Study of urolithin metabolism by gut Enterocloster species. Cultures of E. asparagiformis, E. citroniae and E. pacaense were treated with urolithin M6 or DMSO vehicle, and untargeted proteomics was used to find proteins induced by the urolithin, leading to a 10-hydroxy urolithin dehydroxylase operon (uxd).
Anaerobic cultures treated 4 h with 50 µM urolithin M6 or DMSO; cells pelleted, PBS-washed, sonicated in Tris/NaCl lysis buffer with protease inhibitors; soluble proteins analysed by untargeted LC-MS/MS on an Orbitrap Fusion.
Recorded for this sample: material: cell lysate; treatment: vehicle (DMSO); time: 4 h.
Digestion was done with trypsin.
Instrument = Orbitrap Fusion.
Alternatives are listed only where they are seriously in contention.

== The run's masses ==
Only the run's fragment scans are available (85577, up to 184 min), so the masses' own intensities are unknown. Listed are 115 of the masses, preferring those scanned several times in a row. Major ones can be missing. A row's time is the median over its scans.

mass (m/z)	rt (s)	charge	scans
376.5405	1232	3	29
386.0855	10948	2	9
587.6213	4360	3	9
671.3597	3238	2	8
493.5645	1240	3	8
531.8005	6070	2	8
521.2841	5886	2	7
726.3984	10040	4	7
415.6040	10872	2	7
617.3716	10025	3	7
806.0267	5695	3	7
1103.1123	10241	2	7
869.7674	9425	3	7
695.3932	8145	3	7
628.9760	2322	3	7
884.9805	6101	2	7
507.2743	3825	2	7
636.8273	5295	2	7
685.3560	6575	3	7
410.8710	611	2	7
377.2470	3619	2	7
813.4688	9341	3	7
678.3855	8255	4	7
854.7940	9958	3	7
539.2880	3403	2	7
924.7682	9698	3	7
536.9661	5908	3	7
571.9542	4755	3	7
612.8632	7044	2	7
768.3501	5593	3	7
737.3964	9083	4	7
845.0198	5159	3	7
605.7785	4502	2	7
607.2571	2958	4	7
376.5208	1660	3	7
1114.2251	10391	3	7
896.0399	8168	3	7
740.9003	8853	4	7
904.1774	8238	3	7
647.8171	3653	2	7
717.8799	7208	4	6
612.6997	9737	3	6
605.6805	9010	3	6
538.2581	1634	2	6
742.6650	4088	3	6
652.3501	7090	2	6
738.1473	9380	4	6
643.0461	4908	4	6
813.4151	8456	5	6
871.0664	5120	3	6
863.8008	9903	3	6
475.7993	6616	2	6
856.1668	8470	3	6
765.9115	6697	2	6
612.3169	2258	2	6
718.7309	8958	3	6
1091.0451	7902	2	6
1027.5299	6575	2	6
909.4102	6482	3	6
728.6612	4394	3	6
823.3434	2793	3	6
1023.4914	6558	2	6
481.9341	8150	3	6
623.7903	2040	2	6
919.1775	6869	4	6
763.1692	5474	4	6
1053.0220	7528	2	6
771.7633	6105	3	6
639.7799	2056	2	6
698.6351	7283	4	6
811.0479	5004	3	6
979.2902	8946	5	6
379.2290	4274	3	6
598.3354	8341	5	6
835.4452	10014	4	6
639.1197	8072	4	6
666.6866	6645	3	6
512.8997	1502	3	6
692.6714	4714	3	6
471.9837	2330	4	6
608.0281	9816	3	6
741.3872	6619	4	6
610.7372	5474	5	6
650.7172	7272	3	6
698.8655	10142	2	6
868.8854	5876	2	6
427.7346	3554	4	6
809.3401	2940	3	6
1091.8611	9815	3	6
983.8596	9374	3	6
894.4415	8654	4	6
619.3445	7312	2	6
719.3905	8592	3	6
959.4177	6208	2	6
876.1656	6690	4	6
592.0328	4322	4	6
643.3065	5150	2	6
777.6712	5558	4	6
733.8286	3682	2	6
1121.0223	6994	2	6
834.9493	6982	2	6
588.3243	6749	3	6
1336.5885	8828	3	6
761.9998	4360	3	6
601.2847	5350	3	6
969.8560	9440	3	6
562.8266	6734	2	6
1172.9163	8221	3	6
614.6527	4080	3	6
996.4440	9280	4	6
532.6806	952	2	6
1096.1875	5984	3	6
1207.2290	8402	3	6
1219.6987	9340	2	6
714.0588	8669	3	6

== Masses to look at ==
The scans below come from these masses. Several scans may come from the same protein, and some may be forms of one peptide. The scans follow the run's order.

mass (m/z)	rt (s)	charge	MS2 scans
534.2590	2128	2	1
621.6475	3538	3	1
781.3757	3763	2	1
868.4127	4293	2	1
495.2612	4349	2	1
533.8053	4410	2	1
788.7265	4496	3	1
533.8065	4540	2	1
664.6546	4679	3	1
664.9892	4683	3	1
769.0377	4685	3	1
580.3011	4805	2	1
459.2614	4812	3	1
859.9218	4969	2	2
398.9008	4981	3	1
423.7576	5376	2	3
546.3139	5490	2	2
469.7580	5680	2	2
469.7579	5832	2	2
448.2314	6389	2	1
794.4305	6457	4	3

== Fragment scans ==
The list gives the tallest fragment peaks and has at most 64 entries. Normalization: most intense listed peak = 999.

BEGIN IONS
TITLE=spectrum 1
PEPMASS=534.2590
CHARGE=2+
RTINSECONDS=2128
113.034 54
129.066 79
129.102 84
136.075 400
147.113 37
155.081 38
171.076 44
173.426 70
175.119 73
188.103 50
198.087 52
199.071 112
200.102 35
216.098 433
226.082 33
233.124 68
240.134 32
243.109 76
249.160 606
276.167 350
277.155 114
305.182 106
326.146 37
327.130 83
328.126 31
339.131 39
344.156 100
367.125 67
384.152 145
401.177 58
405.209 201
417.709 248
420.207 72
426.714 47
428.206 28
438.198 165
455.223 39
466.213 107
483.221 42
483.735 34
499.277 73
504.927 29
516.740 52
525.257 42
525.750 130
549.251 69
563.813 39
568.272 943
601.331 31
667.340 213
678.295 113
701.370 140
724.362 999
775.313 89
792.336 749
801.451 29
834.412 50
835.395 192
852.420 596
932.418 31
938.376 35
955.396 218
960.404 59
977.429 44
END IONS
Fragment matches: 175.119: y1 +R, 276.167: y2 +T, 405.209: y3 +E, 568.272: y4 +Y, 667.340: y5 +V, 724.362: y6 +G, 852.420: y7 +Q, 426.714: y7++, 483.735: y8++ +N, 216.098: b2 +TN, 344.156: b3 +Q, 401.177: b4 +G, 834.412: y7-H2O, 835.395: y7-NH3, 417.709: y7-H2O++, 198.087: b2-H2O, 199.071: b2-NH3, 326.146: b3-H2O, 327.130: b3-NH3, 384.152: b4-NH3, 483.221: b5-NH3, 188.103: a2, 525.257: precursor-H2O++, 525.750: precursor-NH3++, 243.109: internal-NQ, 136.075: imm. Y
Best match: TNQGVYETR
Chance of being right: 99%
Probably co-isolated: LYNEEDGTK [z=2] - 147.113: y1, 277.155: b2, 305.182: y3, 420.207: y4, 549.251: y5, 678.295: y6, 792.336: y7, 955.396: y8

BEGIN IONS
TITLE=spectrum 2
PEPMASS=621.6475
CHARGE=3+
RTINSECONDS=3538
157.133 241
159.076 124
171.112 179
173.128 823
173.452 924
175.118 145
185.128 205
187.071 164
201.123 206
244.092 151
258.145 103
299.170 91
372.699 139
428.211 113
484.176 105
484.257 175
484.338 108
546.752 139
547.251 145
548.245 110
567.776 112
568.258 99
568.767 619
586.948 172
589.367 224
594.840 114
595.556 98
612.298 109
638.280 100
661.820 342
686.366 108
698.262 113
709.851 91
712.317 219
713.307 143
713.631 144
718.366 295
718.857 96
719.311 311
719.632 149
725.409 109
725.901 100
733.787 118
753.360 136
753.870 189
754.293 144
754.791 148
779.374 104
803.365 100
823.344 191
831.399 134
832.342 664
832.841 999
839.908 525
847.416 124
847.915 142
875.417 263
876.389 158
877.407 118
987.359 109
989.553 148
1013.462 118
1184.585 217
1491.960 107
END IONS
Fragment matches: 589.367: y6, 989.553: y10, 661.820: y13++ +M[Oxidation]DA, 718.366: y14++ +I, 839.908: y16++ +NE, 875.417: y17++ +A, 185.128: b2 +LA, 299.170: b3 +N, 428.211: b4 +E, 803.365: b7 +IM[Oxidation]D, 686.366: y14-CH4SO++, 709.851: y14-NH3++, 831.399: y16-NH3++, 157.133: a2, 258.145: internal-ASV
Best match: LANEIM[Oxidation]DAANNTGASVKK
Chance of being right: 90%

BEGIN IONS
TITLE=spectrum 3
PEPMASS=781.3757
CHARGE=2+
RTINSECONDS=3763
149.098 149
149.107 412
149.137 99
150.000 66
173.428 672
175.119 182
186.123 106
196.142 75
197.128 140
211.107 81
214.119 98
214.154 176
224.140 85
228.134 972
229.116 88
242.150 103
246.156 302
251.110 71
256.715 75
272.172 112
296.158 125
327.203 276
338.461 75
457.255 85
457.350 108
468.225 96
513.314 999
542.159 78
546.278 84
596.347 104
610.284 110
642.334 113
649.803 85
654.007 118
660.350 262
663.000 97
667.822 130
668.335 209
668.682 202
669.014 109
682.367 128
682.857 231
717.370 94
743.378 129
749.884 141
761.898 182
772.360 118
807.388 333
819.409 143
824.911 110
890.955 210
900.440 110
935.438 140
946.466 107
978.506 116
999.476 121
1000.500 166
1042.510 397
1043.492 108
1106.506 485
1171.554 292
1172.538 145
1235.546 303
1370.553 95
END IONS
Fragment matches: 175.119: y1 +R, 246.156: y2 +A, 513.314: y5 +PGL, 660.350: y6 +M[Oxidation], 807.388: y7 +M[Oxidation], 935.438: y8 +Q, 468.225: y8++, 1106.506: y10 +GN, 1235.546: y11 +E, 228.134: b2 +LN, 327.203: b3 +V, 596.347: y6-CH4SO, 1042.510: y10-CH4SO, 1171.554: y11-CH4SO, 211.107: b2-NH3, 610.284: b6-NH3, 186.123: internal-NV-CO, 214.119: internal-NV, 229.116: internal-VE, 242.150: internal-GLA
Best match: LNVEGNQM[Oxidation]M[Oxidation]PGLAR
Chance of being right: 99%

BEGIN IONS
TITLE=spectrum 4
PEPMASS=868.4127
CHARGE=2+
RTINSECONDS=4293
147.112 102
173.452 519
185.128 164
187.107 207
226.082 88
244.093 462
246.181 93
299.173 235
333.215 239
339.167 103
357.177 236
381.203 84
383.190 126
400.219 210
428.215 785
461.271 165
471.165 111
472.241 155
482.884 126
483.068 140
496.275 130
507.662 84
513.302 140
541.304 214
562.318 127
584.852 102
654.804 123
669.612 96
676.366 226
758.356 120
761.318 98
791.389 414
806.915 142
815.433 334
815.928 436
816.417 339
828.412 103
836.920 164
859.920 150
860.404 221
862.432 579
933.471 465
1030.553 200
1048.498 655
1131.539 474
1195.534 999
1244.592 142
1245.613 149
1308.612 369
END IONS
Against scan 2, the neutral mass is about 127.11 Da lighter. The peaks in common include that scan's b2, b3 and b4. Shifted by that mass, divided by the ion's charge: that scan's y10 to 862.432 (y9 here), y14++ to 654.804 (y13++ here).
Fragment matches: 147.112: y1 +K, 246.181: y2 +V, 333.215: y3 +S, 461.271: y5 +GA, 562.318: y6 +T, 676.366: y7 +N, 791.389: y8 +N[Deamidated], 862.432: y9 +A, 933.471: y10 +A, 1048.498: y11 +D, 1195.534: y12 +M[Oxidation], 1308.612: y13 +I, 654.804: y13++, 185.128: b2 +LA, 299.173: b3 +N, 428.215: b4 +E, 541.304: b5 +I, 400.219: a4, 513.302: a5, 187.107: internal-SV, 226.082: internal-NE-H2O, 244.093: internal-NE, 339.167: internal-NEI-H2O, 357.177: internal-NEI
Best match: LANEIM[Oxidation]DAAN[Deamidated]NTGASVK
Chance of being right: 90%
Other possibilities: LANEIM[Oxidation]DAANN[Deamidated]TGASVK, probability 5%
The fragments leave the site open.

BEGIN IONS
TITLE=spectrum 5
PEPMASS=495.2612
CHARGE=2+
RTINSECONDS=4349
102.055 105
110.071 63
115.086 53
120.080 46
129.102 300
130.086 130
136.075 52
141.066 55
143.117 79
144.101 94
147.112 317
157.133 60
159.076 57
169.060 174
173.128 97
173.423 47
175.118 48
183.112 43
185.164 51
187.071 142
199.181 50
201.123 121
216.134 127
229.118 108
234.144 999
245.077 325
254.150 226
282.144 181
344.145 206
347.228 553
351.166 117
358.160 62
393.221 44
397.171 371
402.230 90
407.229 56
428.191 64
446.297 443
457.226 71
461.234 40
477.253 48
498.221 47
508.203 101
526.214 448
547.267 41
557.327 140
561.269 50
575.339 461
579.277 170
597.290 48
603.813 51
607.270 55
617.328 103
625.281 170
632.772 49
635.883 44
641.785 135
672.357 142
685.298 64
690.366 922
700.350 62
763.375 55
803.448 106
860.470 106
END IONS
Fragment matches: 147.112: y1 +K, 234.144: y2 +S, 347.228: y3 +I, 446.297: y4 +V, 575.339: y5 +E, 690.366: y6 +D, 803.448: y7 +L, 402.230: y7++, 860.470: y8 +G, 187.071: b2 +EG, 129.102: y1-H2O, 130.086: y1-NH3, 216.134: y2-H2O, 557.327: y5-H2O, 672.357: y6-H2O, 393.221: y7-H2O++, 169.060: b2-H2O, 282.144: b3-H2O, 397.171: b4-H2O, 526.214: b5-H2O, 625.281: b6-H2O, 102.055: a1, 159.076: a2, 173.128: internal-IS-CO, 183.112: internal-IS-H2O, 201.123: internal-IS, 229.118: internal-LD, 245.077: internal-DE, 344.145: internal-DEV, 358.160: internal-LDE, 457.226: internal-LDEV
Best match: EGLDEVISK
Chance of being right: 99%

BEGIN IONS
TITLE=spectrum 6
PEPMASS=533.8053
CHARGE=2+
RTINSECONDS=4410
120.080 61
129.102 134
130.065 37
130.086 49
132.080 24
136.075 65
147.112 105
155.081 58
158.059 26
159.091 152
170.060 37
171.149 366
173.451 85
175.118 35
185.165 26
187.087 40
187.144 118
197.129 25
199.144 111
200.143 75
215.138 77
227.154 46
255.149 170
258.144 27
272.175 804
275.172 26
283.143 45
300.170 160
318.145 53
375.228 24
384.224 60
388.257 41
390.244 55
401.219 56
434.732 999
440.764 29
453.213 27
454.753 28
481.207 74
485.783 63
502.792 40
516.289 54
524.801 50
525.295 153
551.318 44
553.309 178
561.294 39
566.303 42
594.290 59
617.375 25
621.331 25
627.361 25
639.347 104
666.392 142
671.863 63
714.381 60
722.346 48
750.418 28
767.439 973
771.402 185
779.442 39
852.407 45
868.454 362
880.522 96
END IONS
Fragment matches: 147.112: y1 +K, 390.244: y3 +SR, 553.309: y4 +Y, 666.392: y5 +L, 767.439: y6 +T, 384.224: y6++, 880.522: y7 +I, 440.764: y7++, 300.170: b2 +WI, 401.219: b3 +T, 129.102: y1-H2O, 130.086: y1-NH3, 750.418: y6-NH3, 272.175: a2, 524.801: precursor-H2O++, 525.295: precursor-NH3++, 187.144: internal-IT-CO, 197.129: internal-IT-H2O, 215.138: internal-IT, 136.075: imm. Y, 159.091: imm. W
Best match: WITLYSRK
Chance of being right: 50%
Other possibilities: WLTLYSRK, probability 50%
These differ only by I and L, which have the same mass.
Probably co-isolated: VVPGYYLQK [z=2] - 199.144: b2, 275.172: y2, 388.257: y3, 551.318: y4, 714.381: y5, 771.402: y6, 868.454: y7

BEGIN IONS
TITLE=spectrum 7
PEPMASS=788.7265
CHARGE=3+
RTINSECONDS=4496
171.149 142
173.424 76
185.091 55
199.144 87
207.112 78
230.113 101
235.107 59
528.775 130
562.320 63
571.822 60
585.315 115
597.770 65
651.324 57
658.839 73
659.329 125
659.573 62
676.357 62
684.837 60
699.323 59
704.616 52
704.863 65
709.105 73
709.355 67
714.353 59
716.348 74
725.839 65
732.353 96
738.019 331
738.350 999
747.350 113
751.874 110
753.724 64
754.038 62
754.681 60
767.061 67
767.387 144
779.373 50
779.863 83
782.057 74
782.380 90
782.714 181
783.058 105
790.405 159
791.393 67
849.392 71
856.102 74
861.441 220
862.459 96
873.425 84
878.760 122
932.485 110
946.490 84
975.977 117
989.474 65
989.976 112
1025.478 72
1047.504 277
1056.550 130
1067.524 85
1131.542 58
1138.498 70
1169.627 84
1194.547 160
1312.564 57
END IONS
Fragment matches: 562.320: y6, 676.357: y7 +N, 790.405: y8 +N, 861.441: y9 +A, 932.485: y10 +A, 1047.504: y11 +D, 1194.547: y12 +M[Oxidation], 597.770: y12++, 1067.524: y20++, 1131.542: y21++ +Q, 230.113: b2 +TQ, 1056.550: b9, 528.775: b9++, 1169.627: b10 +I, 585.315: b10++, 658.839: b11++ +M[Oxidation], 716.348: b12++ +D, 751.874: b13++ +A, 659.329: y7-NH3, 767.061: precursor-CH4SO+++, 782.380: precursor-H2O+++, 782.714: precursor-NH3+++
Best match: TQKDRLANEIM[Oxidation]DAANNTGASVK selected as M+1
Chance of being right: 90%

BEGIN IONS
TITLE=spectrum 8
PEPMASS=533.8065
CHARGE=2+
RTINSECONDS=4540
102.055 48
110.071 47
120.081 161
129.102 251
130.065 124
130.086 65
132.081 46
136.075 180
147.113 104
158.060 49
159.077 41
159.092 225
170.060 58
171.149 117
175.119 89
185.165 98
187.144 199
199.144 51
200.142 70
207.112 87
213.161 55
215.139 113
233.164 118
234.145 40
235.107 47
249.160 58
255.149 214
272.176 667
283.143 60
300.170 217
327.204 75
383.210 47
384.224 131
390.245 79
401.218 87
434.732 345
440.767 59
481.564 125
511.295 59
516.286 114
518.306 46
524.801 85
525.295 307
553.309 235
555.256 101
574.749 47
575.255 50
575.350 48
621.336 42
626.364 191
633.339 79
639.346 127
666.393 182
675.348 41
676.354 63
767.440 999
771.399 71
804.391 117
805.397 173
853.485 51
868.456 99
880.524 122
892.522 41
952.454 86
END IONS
Fragment matches: 147.113: y1 +K, 390.245: y3 +SR, 553.309: y4 +Y, 666.393: y5 +L, 767.440: y6 +T, 384.224: y6++, 880.524: y7 +I, 440.767: y7++, 300.170: b2 +WI, 401.218: b3 +T, 129.102: y1-H2O, 130.086: y1-NH3, 383.210: b3-H2O, 272.176: a2, 524.801: precursor-H2O++, 525.295: precursor-NH3++, 187.144: internal-IT-CO, 215.139: internal-IT, 136.075: imm. Y, 159.092: imm. W
Best match: WITLYSRK
Chance of being right: 50%
Other possibilities: WLTLYSRK, probability 50%
These differ only by I and L, which have the same mass.

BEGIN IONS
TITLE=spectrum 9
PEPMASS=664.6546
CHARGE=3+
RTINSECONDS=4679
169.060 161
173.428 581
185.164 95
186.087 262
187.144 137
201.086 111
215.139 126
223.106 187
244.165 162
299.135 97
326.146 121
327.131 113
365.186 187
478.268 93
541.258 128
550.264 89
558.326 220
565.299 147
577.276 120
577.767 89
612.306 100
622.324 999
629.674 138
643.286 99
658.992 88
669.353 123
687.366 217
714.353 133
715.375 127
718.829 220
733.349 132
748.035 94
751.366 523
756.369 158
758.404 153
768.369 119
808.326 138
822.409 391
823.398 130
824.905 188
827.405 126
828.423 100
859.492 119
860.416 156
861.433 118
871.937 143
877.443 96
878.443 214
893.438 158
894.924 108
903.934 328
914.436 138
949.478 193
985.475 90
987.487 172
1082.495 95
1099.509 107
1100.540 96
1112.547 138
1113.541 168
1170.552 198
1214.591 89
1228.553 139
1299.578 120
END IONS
Fragment matches: 365.186: y3 +M[Oxidation]AK, 478.268: y4 +L, 565.299: y5 +S, 622.324: y6 +G, 751.366: y7 +E, 822.409: y8 +A, 893.438: y9 +A, 1228.553: y12 +GYD, 1299.578: y13 +A, 718.829: y14++ +H, 768.369: y15++ +V, 824.905: y16++ +I, 860.416: y17++ +A, 903.934: y18++ +S, 186.087: b2 +AN, 1099.509: b11, 550.264: b11++, 1170.552: b12 +A, 558.326: y6-CH4SO, 687.366: y7-CH4SO, 733.349: y7-H2O, 758.404: y8-CH4SO, 577.767: y11-NH3++, 828.423: y17-CH4SO++, 871.937: y18-CH4SO++, 894.924: y18-H2O++, 169.060: b2-NH3, 326.146: b4-H2O, 327.131: b4-NH3, 1082.495: b11-NH3, 541.258: b11-H2O++, 577.276: b12-NH3++, 612.306: b13-H2O++, 914.436: b19-H2O++, 201.086: internal-AE
Best match: ANSAIVHAGYDAAEGSLM[Oxidation]AK
Chance of being right: 99%

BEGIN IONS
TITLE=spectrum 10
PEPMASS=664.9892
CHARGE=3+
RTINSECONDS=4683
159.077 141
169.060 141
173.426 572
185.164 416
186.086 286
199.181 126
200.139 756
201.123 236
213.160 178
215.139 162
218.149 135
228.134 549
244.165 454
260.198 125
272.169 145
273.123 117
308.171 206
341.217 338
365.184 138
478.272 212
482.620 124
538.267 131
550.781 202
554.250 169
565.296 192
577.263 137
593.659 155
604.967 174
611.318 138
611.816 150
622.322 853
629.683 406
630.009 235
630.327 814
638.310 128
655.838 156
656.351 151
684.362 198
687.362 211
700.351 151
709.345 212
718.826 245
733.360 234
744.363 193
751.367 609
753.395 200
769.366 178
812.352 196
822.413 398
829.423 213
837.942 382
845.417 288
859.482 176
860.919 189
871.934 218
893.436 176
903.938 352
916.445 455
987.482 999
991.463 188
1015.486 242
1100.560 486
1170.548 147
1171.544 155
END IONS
Fragment matches: 218.149: y2 +AK, 365.184: y3 +M[Oxidation], 478.272: y4 +L, 565.296: y5 +S, 622.322: y6 +G, 751.367: y7 +E, 822.413: y8 +A, 893.436: y9 +A, 1171.544: y11 +YD, 718.826: y14++ +HAG, 903.938: y18++, 186.086: b2 +AN, 273.123: b3 +S, 1170.548: b12, 200.139: y2-H2O, 201.123: y2-NH3, 687.362: y7-CH4SO, 733.360: y7-H2O, 871.934: y18-CH4SO++, 169.060: b2-NH3, 577.263: b12-NH3++, 308.171: internal-VHA
Best match: ANSAIVHAGYDAAEGSLM[Oxidation]AK selected as M+1
Chance of being right: 99%

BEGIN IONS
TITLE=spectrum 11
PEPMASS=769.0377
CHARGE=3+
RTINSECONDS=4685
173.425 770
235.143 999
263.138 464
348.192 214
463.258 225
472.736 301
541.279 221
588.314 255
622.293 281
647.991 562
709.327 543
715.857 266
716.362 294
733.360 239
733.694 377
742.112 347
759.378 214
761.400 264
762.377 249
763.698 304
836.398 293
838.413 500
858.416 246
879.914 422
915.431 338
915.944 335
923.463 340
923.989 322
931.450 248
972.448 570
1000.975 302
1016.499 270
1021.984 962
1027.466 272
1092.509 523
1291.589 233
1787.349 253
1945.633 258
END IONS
Fragment matches: 472.736: y8++, 836.398: y15++, 879.914: y16++ +S, 915.431: y17++ +A, 972.448: y18++ +N, 1021.984: y19++ +V, 263.138: b2 +YV, 235.143: a2
Best match: YVVNASGVHADTFHNMVSQTK
Chance of being right: 90%

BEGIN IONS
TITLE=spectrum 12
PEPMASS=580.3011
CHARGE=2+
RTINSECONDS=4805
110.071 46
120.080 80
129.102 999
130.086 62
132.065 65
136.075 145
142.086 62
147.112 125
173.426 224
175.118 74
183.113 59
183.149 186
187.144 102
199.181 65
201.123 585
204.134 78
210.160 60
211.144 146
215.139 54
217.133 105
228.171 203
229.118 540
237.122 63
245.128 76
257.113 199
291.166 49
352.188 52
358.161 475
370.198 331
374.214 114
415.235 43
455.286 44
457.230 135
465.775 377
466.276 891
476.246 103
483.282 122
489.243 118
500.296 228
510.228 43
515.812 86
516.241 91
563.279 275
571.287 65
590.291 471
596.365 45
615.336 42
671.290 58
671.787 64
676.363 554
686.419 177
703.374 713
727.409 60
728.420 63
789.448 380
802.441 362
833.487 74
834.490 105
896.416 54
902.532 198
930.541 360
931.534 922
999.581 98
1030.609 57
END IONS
Fragment matches: 175.118: y1 +R, 374.214: y3 +QA, 489.243: y4 +D, 590.291: y5 +T, 703.374: y6 +I, 352.188: y6++, 802.441: y7 +V, 229.118: b2 +DL, 358.161: b3 +E, 457.230: b4 +V, 201.123: a2, 455.286: internal-LEVI
Best match: DLEVITDQAR
Chance of being right: 99%

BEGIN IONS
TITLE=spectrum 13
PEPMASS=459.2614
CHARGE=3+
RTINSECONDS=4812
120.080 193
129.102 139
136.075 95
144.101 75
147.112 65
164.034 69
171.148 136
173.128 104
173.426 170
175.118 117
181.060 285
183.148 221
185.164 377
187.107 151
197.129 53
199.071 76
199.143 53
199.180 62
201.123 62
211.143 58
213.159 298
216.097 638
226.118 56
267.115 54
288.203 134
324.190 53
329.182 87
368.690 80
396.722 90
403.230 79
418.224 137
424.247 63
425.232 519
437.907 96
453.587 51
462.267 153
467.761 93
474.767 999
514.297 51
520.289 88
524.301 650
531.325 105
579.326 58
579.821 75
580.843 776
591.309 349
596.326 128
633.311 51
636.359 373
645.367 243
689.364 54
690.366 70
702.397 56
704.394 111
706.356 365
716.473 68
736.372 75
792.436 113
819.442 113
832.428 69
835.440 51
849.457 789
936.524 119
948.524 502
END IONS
Fragment matches: 288.203: y2 +RI, 403.230: y3 +D, 531.325: y4 +K, 645.367: y5 +N, 792.436: y6 +F, 396.722: y6++, 849.457: y7 +G, 425.232: y7++, 948.524: y8 +V, 474.767: y8++, 524.301: y9++ +V, 580.843: y10++ +L, 216.097: b2 +SQ, 329.182: b3 +L, 514.297: y4-NH3, 832.428: y7-NH3, 636.359: y11-NH3++, 199.071: b2-NH3, 453.587: precursor-NH3+++, 171.148: internal-VV-CO, 185.164: internal-LV-CO, 199.143: internal-VV, 213.159: internal-LV, 120.080: imm. F
Best match: SQLVVGFNKDRI
Chance of being right: 99%

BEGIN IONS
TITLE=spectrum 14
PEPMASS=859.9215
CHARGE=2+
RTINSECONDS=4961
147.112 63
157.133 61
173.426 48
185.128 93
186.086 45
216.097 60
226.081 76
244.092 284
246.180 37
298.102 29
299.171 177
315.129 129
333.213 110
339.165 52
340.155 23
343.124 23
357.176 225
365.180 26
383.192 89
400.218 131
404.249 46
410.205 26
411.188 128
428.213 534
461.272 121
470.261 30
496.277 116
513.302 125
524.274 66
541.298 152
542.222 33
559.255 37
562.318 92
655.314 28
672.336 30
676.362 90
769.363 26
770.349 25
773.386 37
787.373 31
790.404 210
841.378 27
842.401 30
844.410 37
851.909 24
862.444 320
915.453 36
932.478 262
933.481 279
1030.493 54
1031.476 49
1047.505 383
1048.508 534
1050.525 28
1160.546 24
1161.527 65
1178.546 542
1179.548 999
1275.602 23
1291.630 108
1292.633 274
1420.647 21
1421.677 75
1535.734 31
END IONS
Relative to scan 4, this peptide measures about 16.98 Da lighter. The peaks in common include that scan's b4, b5, y1, y2, y3, y5, y6 and y7. Shifted by that mass: that scan's y12 to 1178.546, y13 to 1291.630.
Fragment matches: 147.112: y1 +K, 246.180: y2 +V, 333.213: y3 +S, 404.249: y4 +A, 461.272: y5 +G, 562.318: y6 +T, 676.362: y7 +N, 790.404: y8 +N, 932.478: y10 +AA, 1047.505: y11 +D, 1178.546: y12 +M, 1291.630: y13 +I, 185.128: b2 +LA, 299.171: b3 +N, 428.213: b4 +E, 541.298: b5 +I, 672.336: b6 +M, 844.410: y9-NH3, 915.453: y10-NH3, 1161.527: y12-NH3, 410.205: b4-H2O, 411.188: b4-NH3, 524.274: b5-NH3, 655.314: b6-NH3, 841.378: b8-NH3, 157.133: a2, 400.218: a4, 513.302: a5, 186.086: internal-AN, 216.097: internal-NT, 226.081: internal-NE-H2O, 244.092: internal-NE, 315.129: internal-ANE, 339.165: internal-NEI-H2O, 357.176: internal-NEI, 933.481: y10 13C
Best match: LANEIMDAANNTGASVK
Chance of being right: 99%

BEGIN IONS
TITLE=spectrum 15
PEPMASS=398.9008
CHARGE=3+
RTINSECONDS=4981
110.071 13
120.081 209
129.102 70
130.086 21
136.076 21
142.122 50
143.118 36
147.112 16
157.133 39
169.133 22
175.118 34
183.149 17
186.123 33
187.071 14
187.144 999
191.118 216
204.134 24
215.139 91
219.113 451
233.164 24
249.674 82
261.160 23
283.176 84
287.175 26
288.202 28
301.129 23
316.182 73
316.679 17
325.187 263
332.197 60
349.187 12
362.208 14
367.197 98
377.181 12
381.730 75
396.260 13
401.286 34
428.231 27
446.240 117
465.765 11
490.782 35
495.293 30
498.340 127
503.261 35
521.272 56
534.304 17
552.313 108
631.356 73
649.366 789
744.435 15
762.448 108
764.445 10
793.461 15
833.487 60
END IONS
Fragment matches: 147.112: y1 +K, 204.134: y2 +G, 367.197: y3 +Y, 495.293: y4 +K, 552.313: y5 +G, 649.366: y6 +P, 325.187: y6++, 762.448: y7 +L, 381.730: y7++, 833.487: y8 +A, 490.782: y9++ +F, 215.139: b2 +TI, 362.208: b3 +F, 129.102: y1-H2O, 130.086: y1-NH3, 186.123: y2-H2O, 349.187: y3-H2O, 187.144: a2, 191.118: internal-FA-CO, 219.113: internal-FA, 233.164: internal-IF-CO, 261.160: internal-IF, 283.176: internal-PGK, 332.197: internal-IFA, 396.260: internal-LPGK, 446.240: internal-PGKY, 503.261: internal-PGKYG, 120.081: imm. F, 136.076: imm. Y
Best match: TIFALPGKYGK
Chance of being right: 99%

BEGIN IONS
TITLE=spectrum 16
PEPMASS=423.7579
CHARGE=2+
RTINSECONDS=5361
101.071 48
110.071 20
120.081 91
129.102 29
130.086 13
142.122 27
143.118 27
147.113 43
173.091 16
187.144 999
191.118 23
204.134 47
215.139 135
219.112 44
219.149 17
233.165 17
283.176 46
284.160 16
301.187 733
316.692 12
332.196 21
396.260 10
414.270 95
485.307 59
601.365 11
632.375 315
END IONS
Relative to scan 15, this peptide measures about 348.18 Da lighter. Shared peaks include scan 15's b2, y1 and y2. Moved by the same mass, divided by the ion's charge: that scan's y6 to 301.187 (y3 here), y7 to 414.270 (y4 here), y8 to 485.307 (y5 here), y9++ to 316.692 (y6++ here).
Fragment matches: 147.113: y1 +K, 204.134: y2 +G, 301.187: y3 +P, 414.270: y4 +L, 485.307: y5 +A, 632.375: y6 +F, 316.692: y6++, 215.139: b2 +TI, 129.102: y1-H2O, 130.086: y1-NH3, 283.176: y3-H2O, 284.160: y3-NH3, 396.260: y4-H2O, 187.144: a2, 191.118: internal-FA-CO, 219.112: internal-FA, 332.196: internal-IFA, 120.081: imm. F
Best match: TIFALPGK
Chance of being right: 99%

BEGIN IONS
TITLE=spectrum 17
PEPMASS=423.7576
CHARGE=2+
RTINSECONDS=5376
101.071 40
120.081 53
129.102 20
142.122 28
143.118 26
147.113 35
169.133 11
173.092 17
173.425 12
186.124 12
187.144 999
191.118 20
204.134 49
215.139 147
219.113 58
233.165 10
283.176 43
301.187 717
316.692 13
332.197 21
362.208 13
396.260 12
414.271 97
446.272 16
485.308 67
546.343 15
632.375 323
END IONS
The same precursor as scan 16 and at about the same time. Shared peaks include scan 16's b2, y1, y2, y3, y4, y5, y6 and y6++.
Fragment matches: 147.113: y1 +K, 204.134: y2 +G, 301.187: y3 +P, 414.271: y4 +L, 485.308: y5 +A, 632.375: y6 +F, 316.692: y6++, 215.139: b2 +TI, 362.208: b3 +F, 129.102: y1-H2O, 186.124: y2-H2O, 283.176: y3-H2O, 396.260: y4-H2O, 187.144: a2, 191.118: internal-FA-CO, 219.113: internal-FA, 332.197: internal-IFA, 120.081: imm. F
Best match: TIFALPGK
Chance of being right: 99%

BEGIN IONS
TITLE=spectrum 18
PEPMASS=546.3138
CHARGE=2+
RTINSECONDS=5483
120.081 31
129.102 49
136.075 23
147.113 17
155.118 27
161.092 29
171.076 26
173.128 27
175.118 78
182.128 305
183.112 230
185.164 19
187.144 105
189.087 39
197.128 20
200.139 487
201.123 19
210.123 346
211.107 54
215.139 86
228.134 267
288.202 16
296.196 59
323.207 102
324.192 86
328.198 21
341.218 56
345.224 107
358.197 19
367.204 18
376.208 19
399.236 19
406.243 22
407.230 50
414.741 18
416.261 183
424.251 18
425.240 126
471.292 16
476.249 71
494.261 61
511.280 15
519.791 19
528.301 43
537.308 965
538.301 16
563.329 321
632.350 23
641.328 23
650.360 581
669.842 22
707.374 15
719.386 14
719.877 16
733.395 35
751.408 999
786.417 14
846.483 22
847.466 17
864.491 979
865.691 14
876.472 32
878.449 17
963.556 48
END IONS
Fragment matches: 175.118: y1 +R, 288.202: y2 +L, 345.224: y3 +G, 416.261: y4 +A, 563.329: y5 +F, 650.360: y6 +S, 751.408: y7 +T, 376.208: y7++, 864.491: y8 +I, 963.556: y9 +V, 228.134: b2 +QV, 341.218: b3 +I, 328.198: y3-NH3, 399.236: y4-NH3, 632.350: y6-H2O, 733.395: y7-H2O, 367.204: y7-H2O++, 846.483: y8-H2O, 847.466: y8-NH3, 210.123: b2-H2O, 211.107: b2-NH3, 323.207: b3-H2O, 324.192: b3-NH3, 424.251: b4-H2O, 425.240: b4-NH3, 786.417: b8-H2O, 200.139: a2, 537.308: precursor-H2O++, 161.092: internal-TS-CO, 171.076: internal-TS-H2O, 187.144: internal-IT-CO, 189.087: internal-TS, 197.128: internal-IT-H2O, 215.139: internal-IT, 120.081: imm. F
Best match: QVITSFAGLR
Chance of being right: 99%

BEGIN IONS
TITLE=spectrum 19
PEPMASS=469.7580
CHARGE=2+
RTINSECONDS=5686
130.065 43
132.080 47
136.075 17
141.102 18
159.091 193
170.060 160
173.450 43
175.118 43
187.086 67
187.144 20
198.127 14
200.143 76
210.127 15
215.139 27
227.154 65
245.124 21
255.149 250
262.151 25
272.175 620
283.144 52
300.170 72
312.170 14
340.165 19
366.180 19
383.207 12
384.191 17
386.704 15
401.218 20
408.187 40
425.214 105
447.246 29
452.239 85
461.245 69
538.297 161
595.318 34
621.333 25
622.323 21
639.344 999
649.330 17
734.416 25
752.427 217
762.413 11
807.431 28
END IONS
Fragment matches: 175.118: y1 +R, 262.151: y2 +S, 425.214: y3 +Y, 538.297: y4 +L, 639.344: y5 +T, 752.427: y6 +I, 300.170: b2 +WI, 401.218: b3 +T, 245.124: y2-NH3, 408.187: y3-NH3, 621.333: y5-H2O, 622.323: y5-NH3, 734.416: y6-H2O, 383.207: b3-H2O, 272.175: a2, 461.245: precursor-NH3++, 187.144: internal-IT-CO, 215.139: internal-IT, 136.075: imm. Y, 159.091: imm. W
Best match: WITLYSR
Chance of being right: 50%
Other possibilities: WLTLYSR, probability 50%
These differ only by I and L, which have the same mass.

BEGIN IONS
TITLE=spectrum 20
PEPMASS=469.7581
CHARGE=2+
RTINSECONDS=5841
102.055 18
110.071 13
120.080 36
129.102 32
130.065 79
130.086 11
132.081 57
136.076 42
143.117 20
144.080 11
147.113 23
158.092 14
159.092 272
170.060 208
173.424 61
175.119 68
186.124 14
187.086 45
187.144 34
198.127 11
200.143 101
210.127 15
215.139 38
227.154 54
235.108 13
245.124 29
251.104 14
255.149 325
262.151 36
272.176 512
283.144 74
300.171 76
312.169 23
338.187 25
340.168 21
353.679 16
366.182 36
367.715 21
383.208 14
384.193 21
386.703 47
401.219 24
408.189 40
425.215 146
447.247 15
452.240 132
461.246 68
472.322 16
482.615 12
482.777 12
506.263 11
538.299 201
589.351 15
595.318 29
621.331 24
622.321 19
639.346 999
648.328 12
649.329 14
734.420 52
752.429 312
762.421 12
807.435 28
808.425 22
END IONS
Fragment matches: 175.119: y1 +R, 262.151: y2 +S, 425.215: y3 +Y, 538.299: y4 +L, 639.346: y5 +T, 752.429: y6 +I, 300.171: b2 +WI, 401.219: b3 +T, 158.092: y1-NH3, 245.124: y2-NH3, 408.189: y3-NH3, 621.331: y5-H2O, 622.321: y5-NH3, 734.420: y6-H2O, 367.715: y6-H2O++, 383.208: b3-H2O, 272.176: a2, 461.246: precursor-NH3++, 187.144: internal-IT-CO, 215.139: internal-IT, 251.104: internal-YS, 136.076: imm. Y, 159.092: imm. W
Best match: WITLYSR
Chance of being right: 50%
Other possibilities: WLTLYSR, probability 50%
These differ only by I and L, which have the same mass.

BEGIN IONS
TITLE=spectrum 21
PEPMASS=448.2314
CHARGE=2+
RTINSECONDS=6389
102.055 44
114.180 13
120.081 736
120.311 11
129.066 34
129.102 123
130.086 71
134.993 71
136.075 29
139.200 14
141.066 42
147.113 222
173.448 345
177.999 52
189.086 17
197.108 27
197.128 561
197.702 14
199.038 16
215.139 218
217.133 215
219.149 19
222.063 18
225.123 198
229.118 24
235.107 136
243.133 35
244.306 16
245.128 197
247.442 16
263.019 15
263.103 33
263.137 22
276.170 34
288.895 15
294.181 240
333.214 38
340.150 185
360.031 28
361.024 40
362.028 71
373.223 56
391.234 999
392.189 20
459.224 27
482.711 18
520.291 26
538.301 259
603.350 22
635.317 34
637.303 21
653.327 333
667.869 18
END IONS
Fragment matches: 147.113: y1 +K, 294.181: y2 +F, 391.234: y3 +P, 538.301: y4 +F, 653.327: y5 +D, 243.133: b2 +EL, 129.102: y1-H2O, 130.086: y1-NH3, 276.170: y2-H2O, 373.223: y3-H2O, 520.291: y4-H2O, 635.317: y5-H2O, 225.123: b2-H2O, 340.150: b3-H2O, 102.055: a1, 215.139: a2, 217.133: internal-FP-CO, 229.118: internal-LD, 235.107: internal-DF-CO, 245.128: internal-FP, 263.103: internal-DF, 120.081: imm. F
Best match: ELDFPFK
Chance of being right: 99%

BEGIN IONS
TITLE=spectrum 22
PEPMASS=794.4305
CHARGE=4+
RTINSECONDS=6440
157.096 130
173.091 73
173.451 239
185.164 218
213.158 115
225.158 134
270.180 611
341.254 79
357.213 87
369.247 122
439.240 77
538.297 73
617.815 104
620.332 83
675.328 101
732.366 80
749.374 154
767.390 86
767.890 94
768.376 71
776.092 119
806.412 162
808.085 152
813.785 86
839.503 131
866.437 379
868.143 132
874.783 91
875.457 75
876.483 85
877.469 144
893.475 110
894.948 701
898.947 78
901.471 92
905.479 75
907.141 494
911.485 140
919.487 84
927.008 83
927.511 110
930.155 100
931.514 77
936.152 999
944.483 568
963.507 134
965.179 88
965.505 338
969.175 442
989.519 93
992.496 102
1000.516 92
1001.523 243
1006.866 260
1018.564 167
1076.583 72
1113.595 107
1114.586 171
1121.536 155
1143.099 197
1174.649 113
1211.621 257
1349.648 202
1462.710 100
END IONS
Fragment matches: 620.332: y6, 749.374: y7 +E, 877.469: y8 +K, 439.240: y8++, 992.496: y9 +D, 1121.536: y10 +E, 617.815: y11++ +I, 1349.648: y12 +D, 675.328: y12++, 767.390: y14++ +AI, 866.437: y16++ +PT, 894.948: y17++ +G, 944.483: y18++ +V, 1114.586: y21++ +NLI, 1143.099: y22++ +G, 1211.621: y23++ +H, 808.085: y23+++, 874.783: y25+++ +TV, 907.141: y26+++ +P, 936.152: y27+++ +S, 969.175: y28+++ +V, 1006.866: y29+++ +L, 157.096: b2 +GV, 270.180: b3 +L, 369.247: b4 +V, 1174.649: b12, 341.254: a4, 173.091: internal-TA, 185.164: internal-VL-CO, 213.158: internal-VL, 767.890: y14++ 13C
Best match: GVLVSPTVHGNLIVGPTAIDIEDKEATATTR
Chance of being right: 99%

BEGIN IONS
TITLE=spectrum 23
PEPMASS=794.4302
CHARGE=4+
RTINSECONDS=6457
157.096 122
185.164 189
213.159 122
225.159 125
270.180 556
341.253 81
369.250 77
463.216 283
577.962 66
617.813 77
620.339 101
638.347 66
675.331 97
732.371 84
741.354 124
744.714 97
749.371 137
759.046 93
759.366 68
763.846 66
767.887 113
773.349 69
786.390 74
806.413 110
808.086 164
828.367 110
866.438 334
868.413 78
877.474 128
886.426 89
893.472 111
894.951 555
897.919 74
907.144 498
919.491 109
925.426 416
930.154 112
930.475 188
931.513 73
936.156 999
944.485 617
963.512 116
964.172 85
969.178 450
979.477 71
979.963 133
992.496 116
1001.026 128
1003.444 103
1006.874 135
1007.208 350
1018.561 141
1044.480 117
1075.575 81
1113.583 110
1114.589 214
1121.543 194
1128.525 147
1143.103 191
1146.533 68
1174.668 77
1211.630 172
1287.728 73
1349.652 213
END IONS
Same precursor as scan 22 and at about the same time. Recurring here: that scan's y21++, y22++, y23++, y23+++, y26+++, y27+++, y28+++ and y29+++.
Fragment matches: 620.339: y6, 749.371: y7 +E, 877.474: y8 +K, 992.496: y9 +D, 1121.543: y10 +E, 617.813: y11++ +I, 1349.652: y12 +D, 675.331: y12++, 866.438: y16++, 577.962: y16+++, 894.951: y17++ +G, 944.485: y18++ +V, 1001.026: y19++ +I, 1114.589: y21++ +NL, 1143.103: y22++ +G, 1211.630: y23++ +H, 808.086: y23+++, 907.144: y26+++ +PTV, 936.156: y27+++ +S, 969.178: y28+++ +V, 1006.874: y29+++ +L, 157.096: b2 +GV, 270.180: b3 +L, 369.250: b4 +V, 1174.668: b12, 1287.728: b13 +I, 341.253: a4, 185.164: internal-VL-CO, 213.159: internal-VL, 1007.208: y29+++ 13C
Best match: GVLVSPTVHGNLIVGPTAIDIEDKEATATTR
Chance of being right: 99%

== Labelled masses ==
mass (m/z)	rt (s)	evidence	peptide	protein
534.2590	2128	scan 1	TNQGVYETR	NAD(P)/FAD-dependent oxidoreductase (A0ABV1DC41)
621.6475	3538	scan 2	LANEIM[Oxidation]DAANNTGASVKK	rpsG
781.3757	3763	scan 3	LNVEGNQM[Oxidation]M[Oxidation]PGLAR	NAD(P)/FAD-dependent oxidoreductase (A0ABV1DC41)
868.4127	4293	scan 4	LANEIM[Oxidation]DAAN[Deamidated]NTGASVK (site uncertain)	rpsG
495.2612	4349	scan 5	EGLDEVISK	a variant or close relative of NAD(P)/FAD-dependent oxidoreductase (A0ABV1DC41)
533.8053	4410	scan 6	WITLYSRK (I or L uncertain)	rpsG
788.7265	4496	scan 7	TQKDRLANEIM[Oxidation]DAANNTGASVK selected as M+1	rpsG
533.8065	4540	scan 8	WITLYSRK (I or L uncertain)	rpsG
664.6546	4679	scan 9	ANSAIVHAGYDAAEGSLM[Oxidation]AK	NAD(P)/FAD-dependent oxidoreductase (A0ABV1DC41)
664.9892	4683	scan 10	ANSAIVHAGYDAAEGSLM[Oxidation]AK selected as M+1	NAD(P)/FAD-dependent oxidoreductase (A0ABV1DC41)
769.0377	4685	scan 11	YVVNASGVHADTFHNMVSQTK	NAD(P)/FAD-dependent oxidoreductase (A0ABV1DC41)
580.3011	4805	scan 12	DLEVITDQAR	a variant or close relative of NAD(P)/FAD-dependent oxidoreductase (A0ABV1DC41)
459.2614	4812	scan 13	SQLVVGFNKDRI	a variant or close relative of NAD(P)/FAD-dependent oxidoreductase (A0ABV1DC41)
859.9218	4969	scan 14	LANEIMDAANNTGASVK	rpsG
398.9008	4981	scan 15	TIFALPGKYGK	NAD(P)/FAD-dependent oxidoreductase (A0ABV1DC41)
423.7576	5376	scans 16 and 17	TIFALPGK	NAD(P)/FAD-dependent oxidoreductase (A0ABV1DC41)
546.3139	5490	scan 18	QVITSFAGLR	NAD(P)/FAD-dependent oxidoreductase (A0ABV1DC41)
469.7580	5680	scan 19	WITLYSR (I or L uncertain)	rpsG
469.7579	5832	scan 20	WITLYSR (I or L uncertain)	rpsG
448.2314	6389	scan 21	ELDFPFK	NAD(P)/FAD-dependent oxidoreductase (A0ABV1DC41)
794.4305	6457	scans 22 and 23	GVLVSPTVHGNLIVGPTAIDIEDKEATATTR	NAD(P)/FAD-dependent oxidoreductase (A0ABV1DC41)

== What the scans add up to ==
- Scans 1, 3, 5, 9, 10, 11, 12, 13, 15, 16, 17, 18, 21, 22 and 23: 12 peptides of NAD(P)/FAD-dependent oxidoreductase (WMQ36_23545, A0ABV1DC41, Enterocloster hominis) or of its close relatives.
- Scans 2, 4, 6, 7, 8, 14, 19 and 20: 5 peptides of Small ribosomal subunit protein uS7 (rpsG, A0A3E2VSB5, Enterocloster citroniae). These scans cover residues 103-110 and 115-137 of its 156 residues.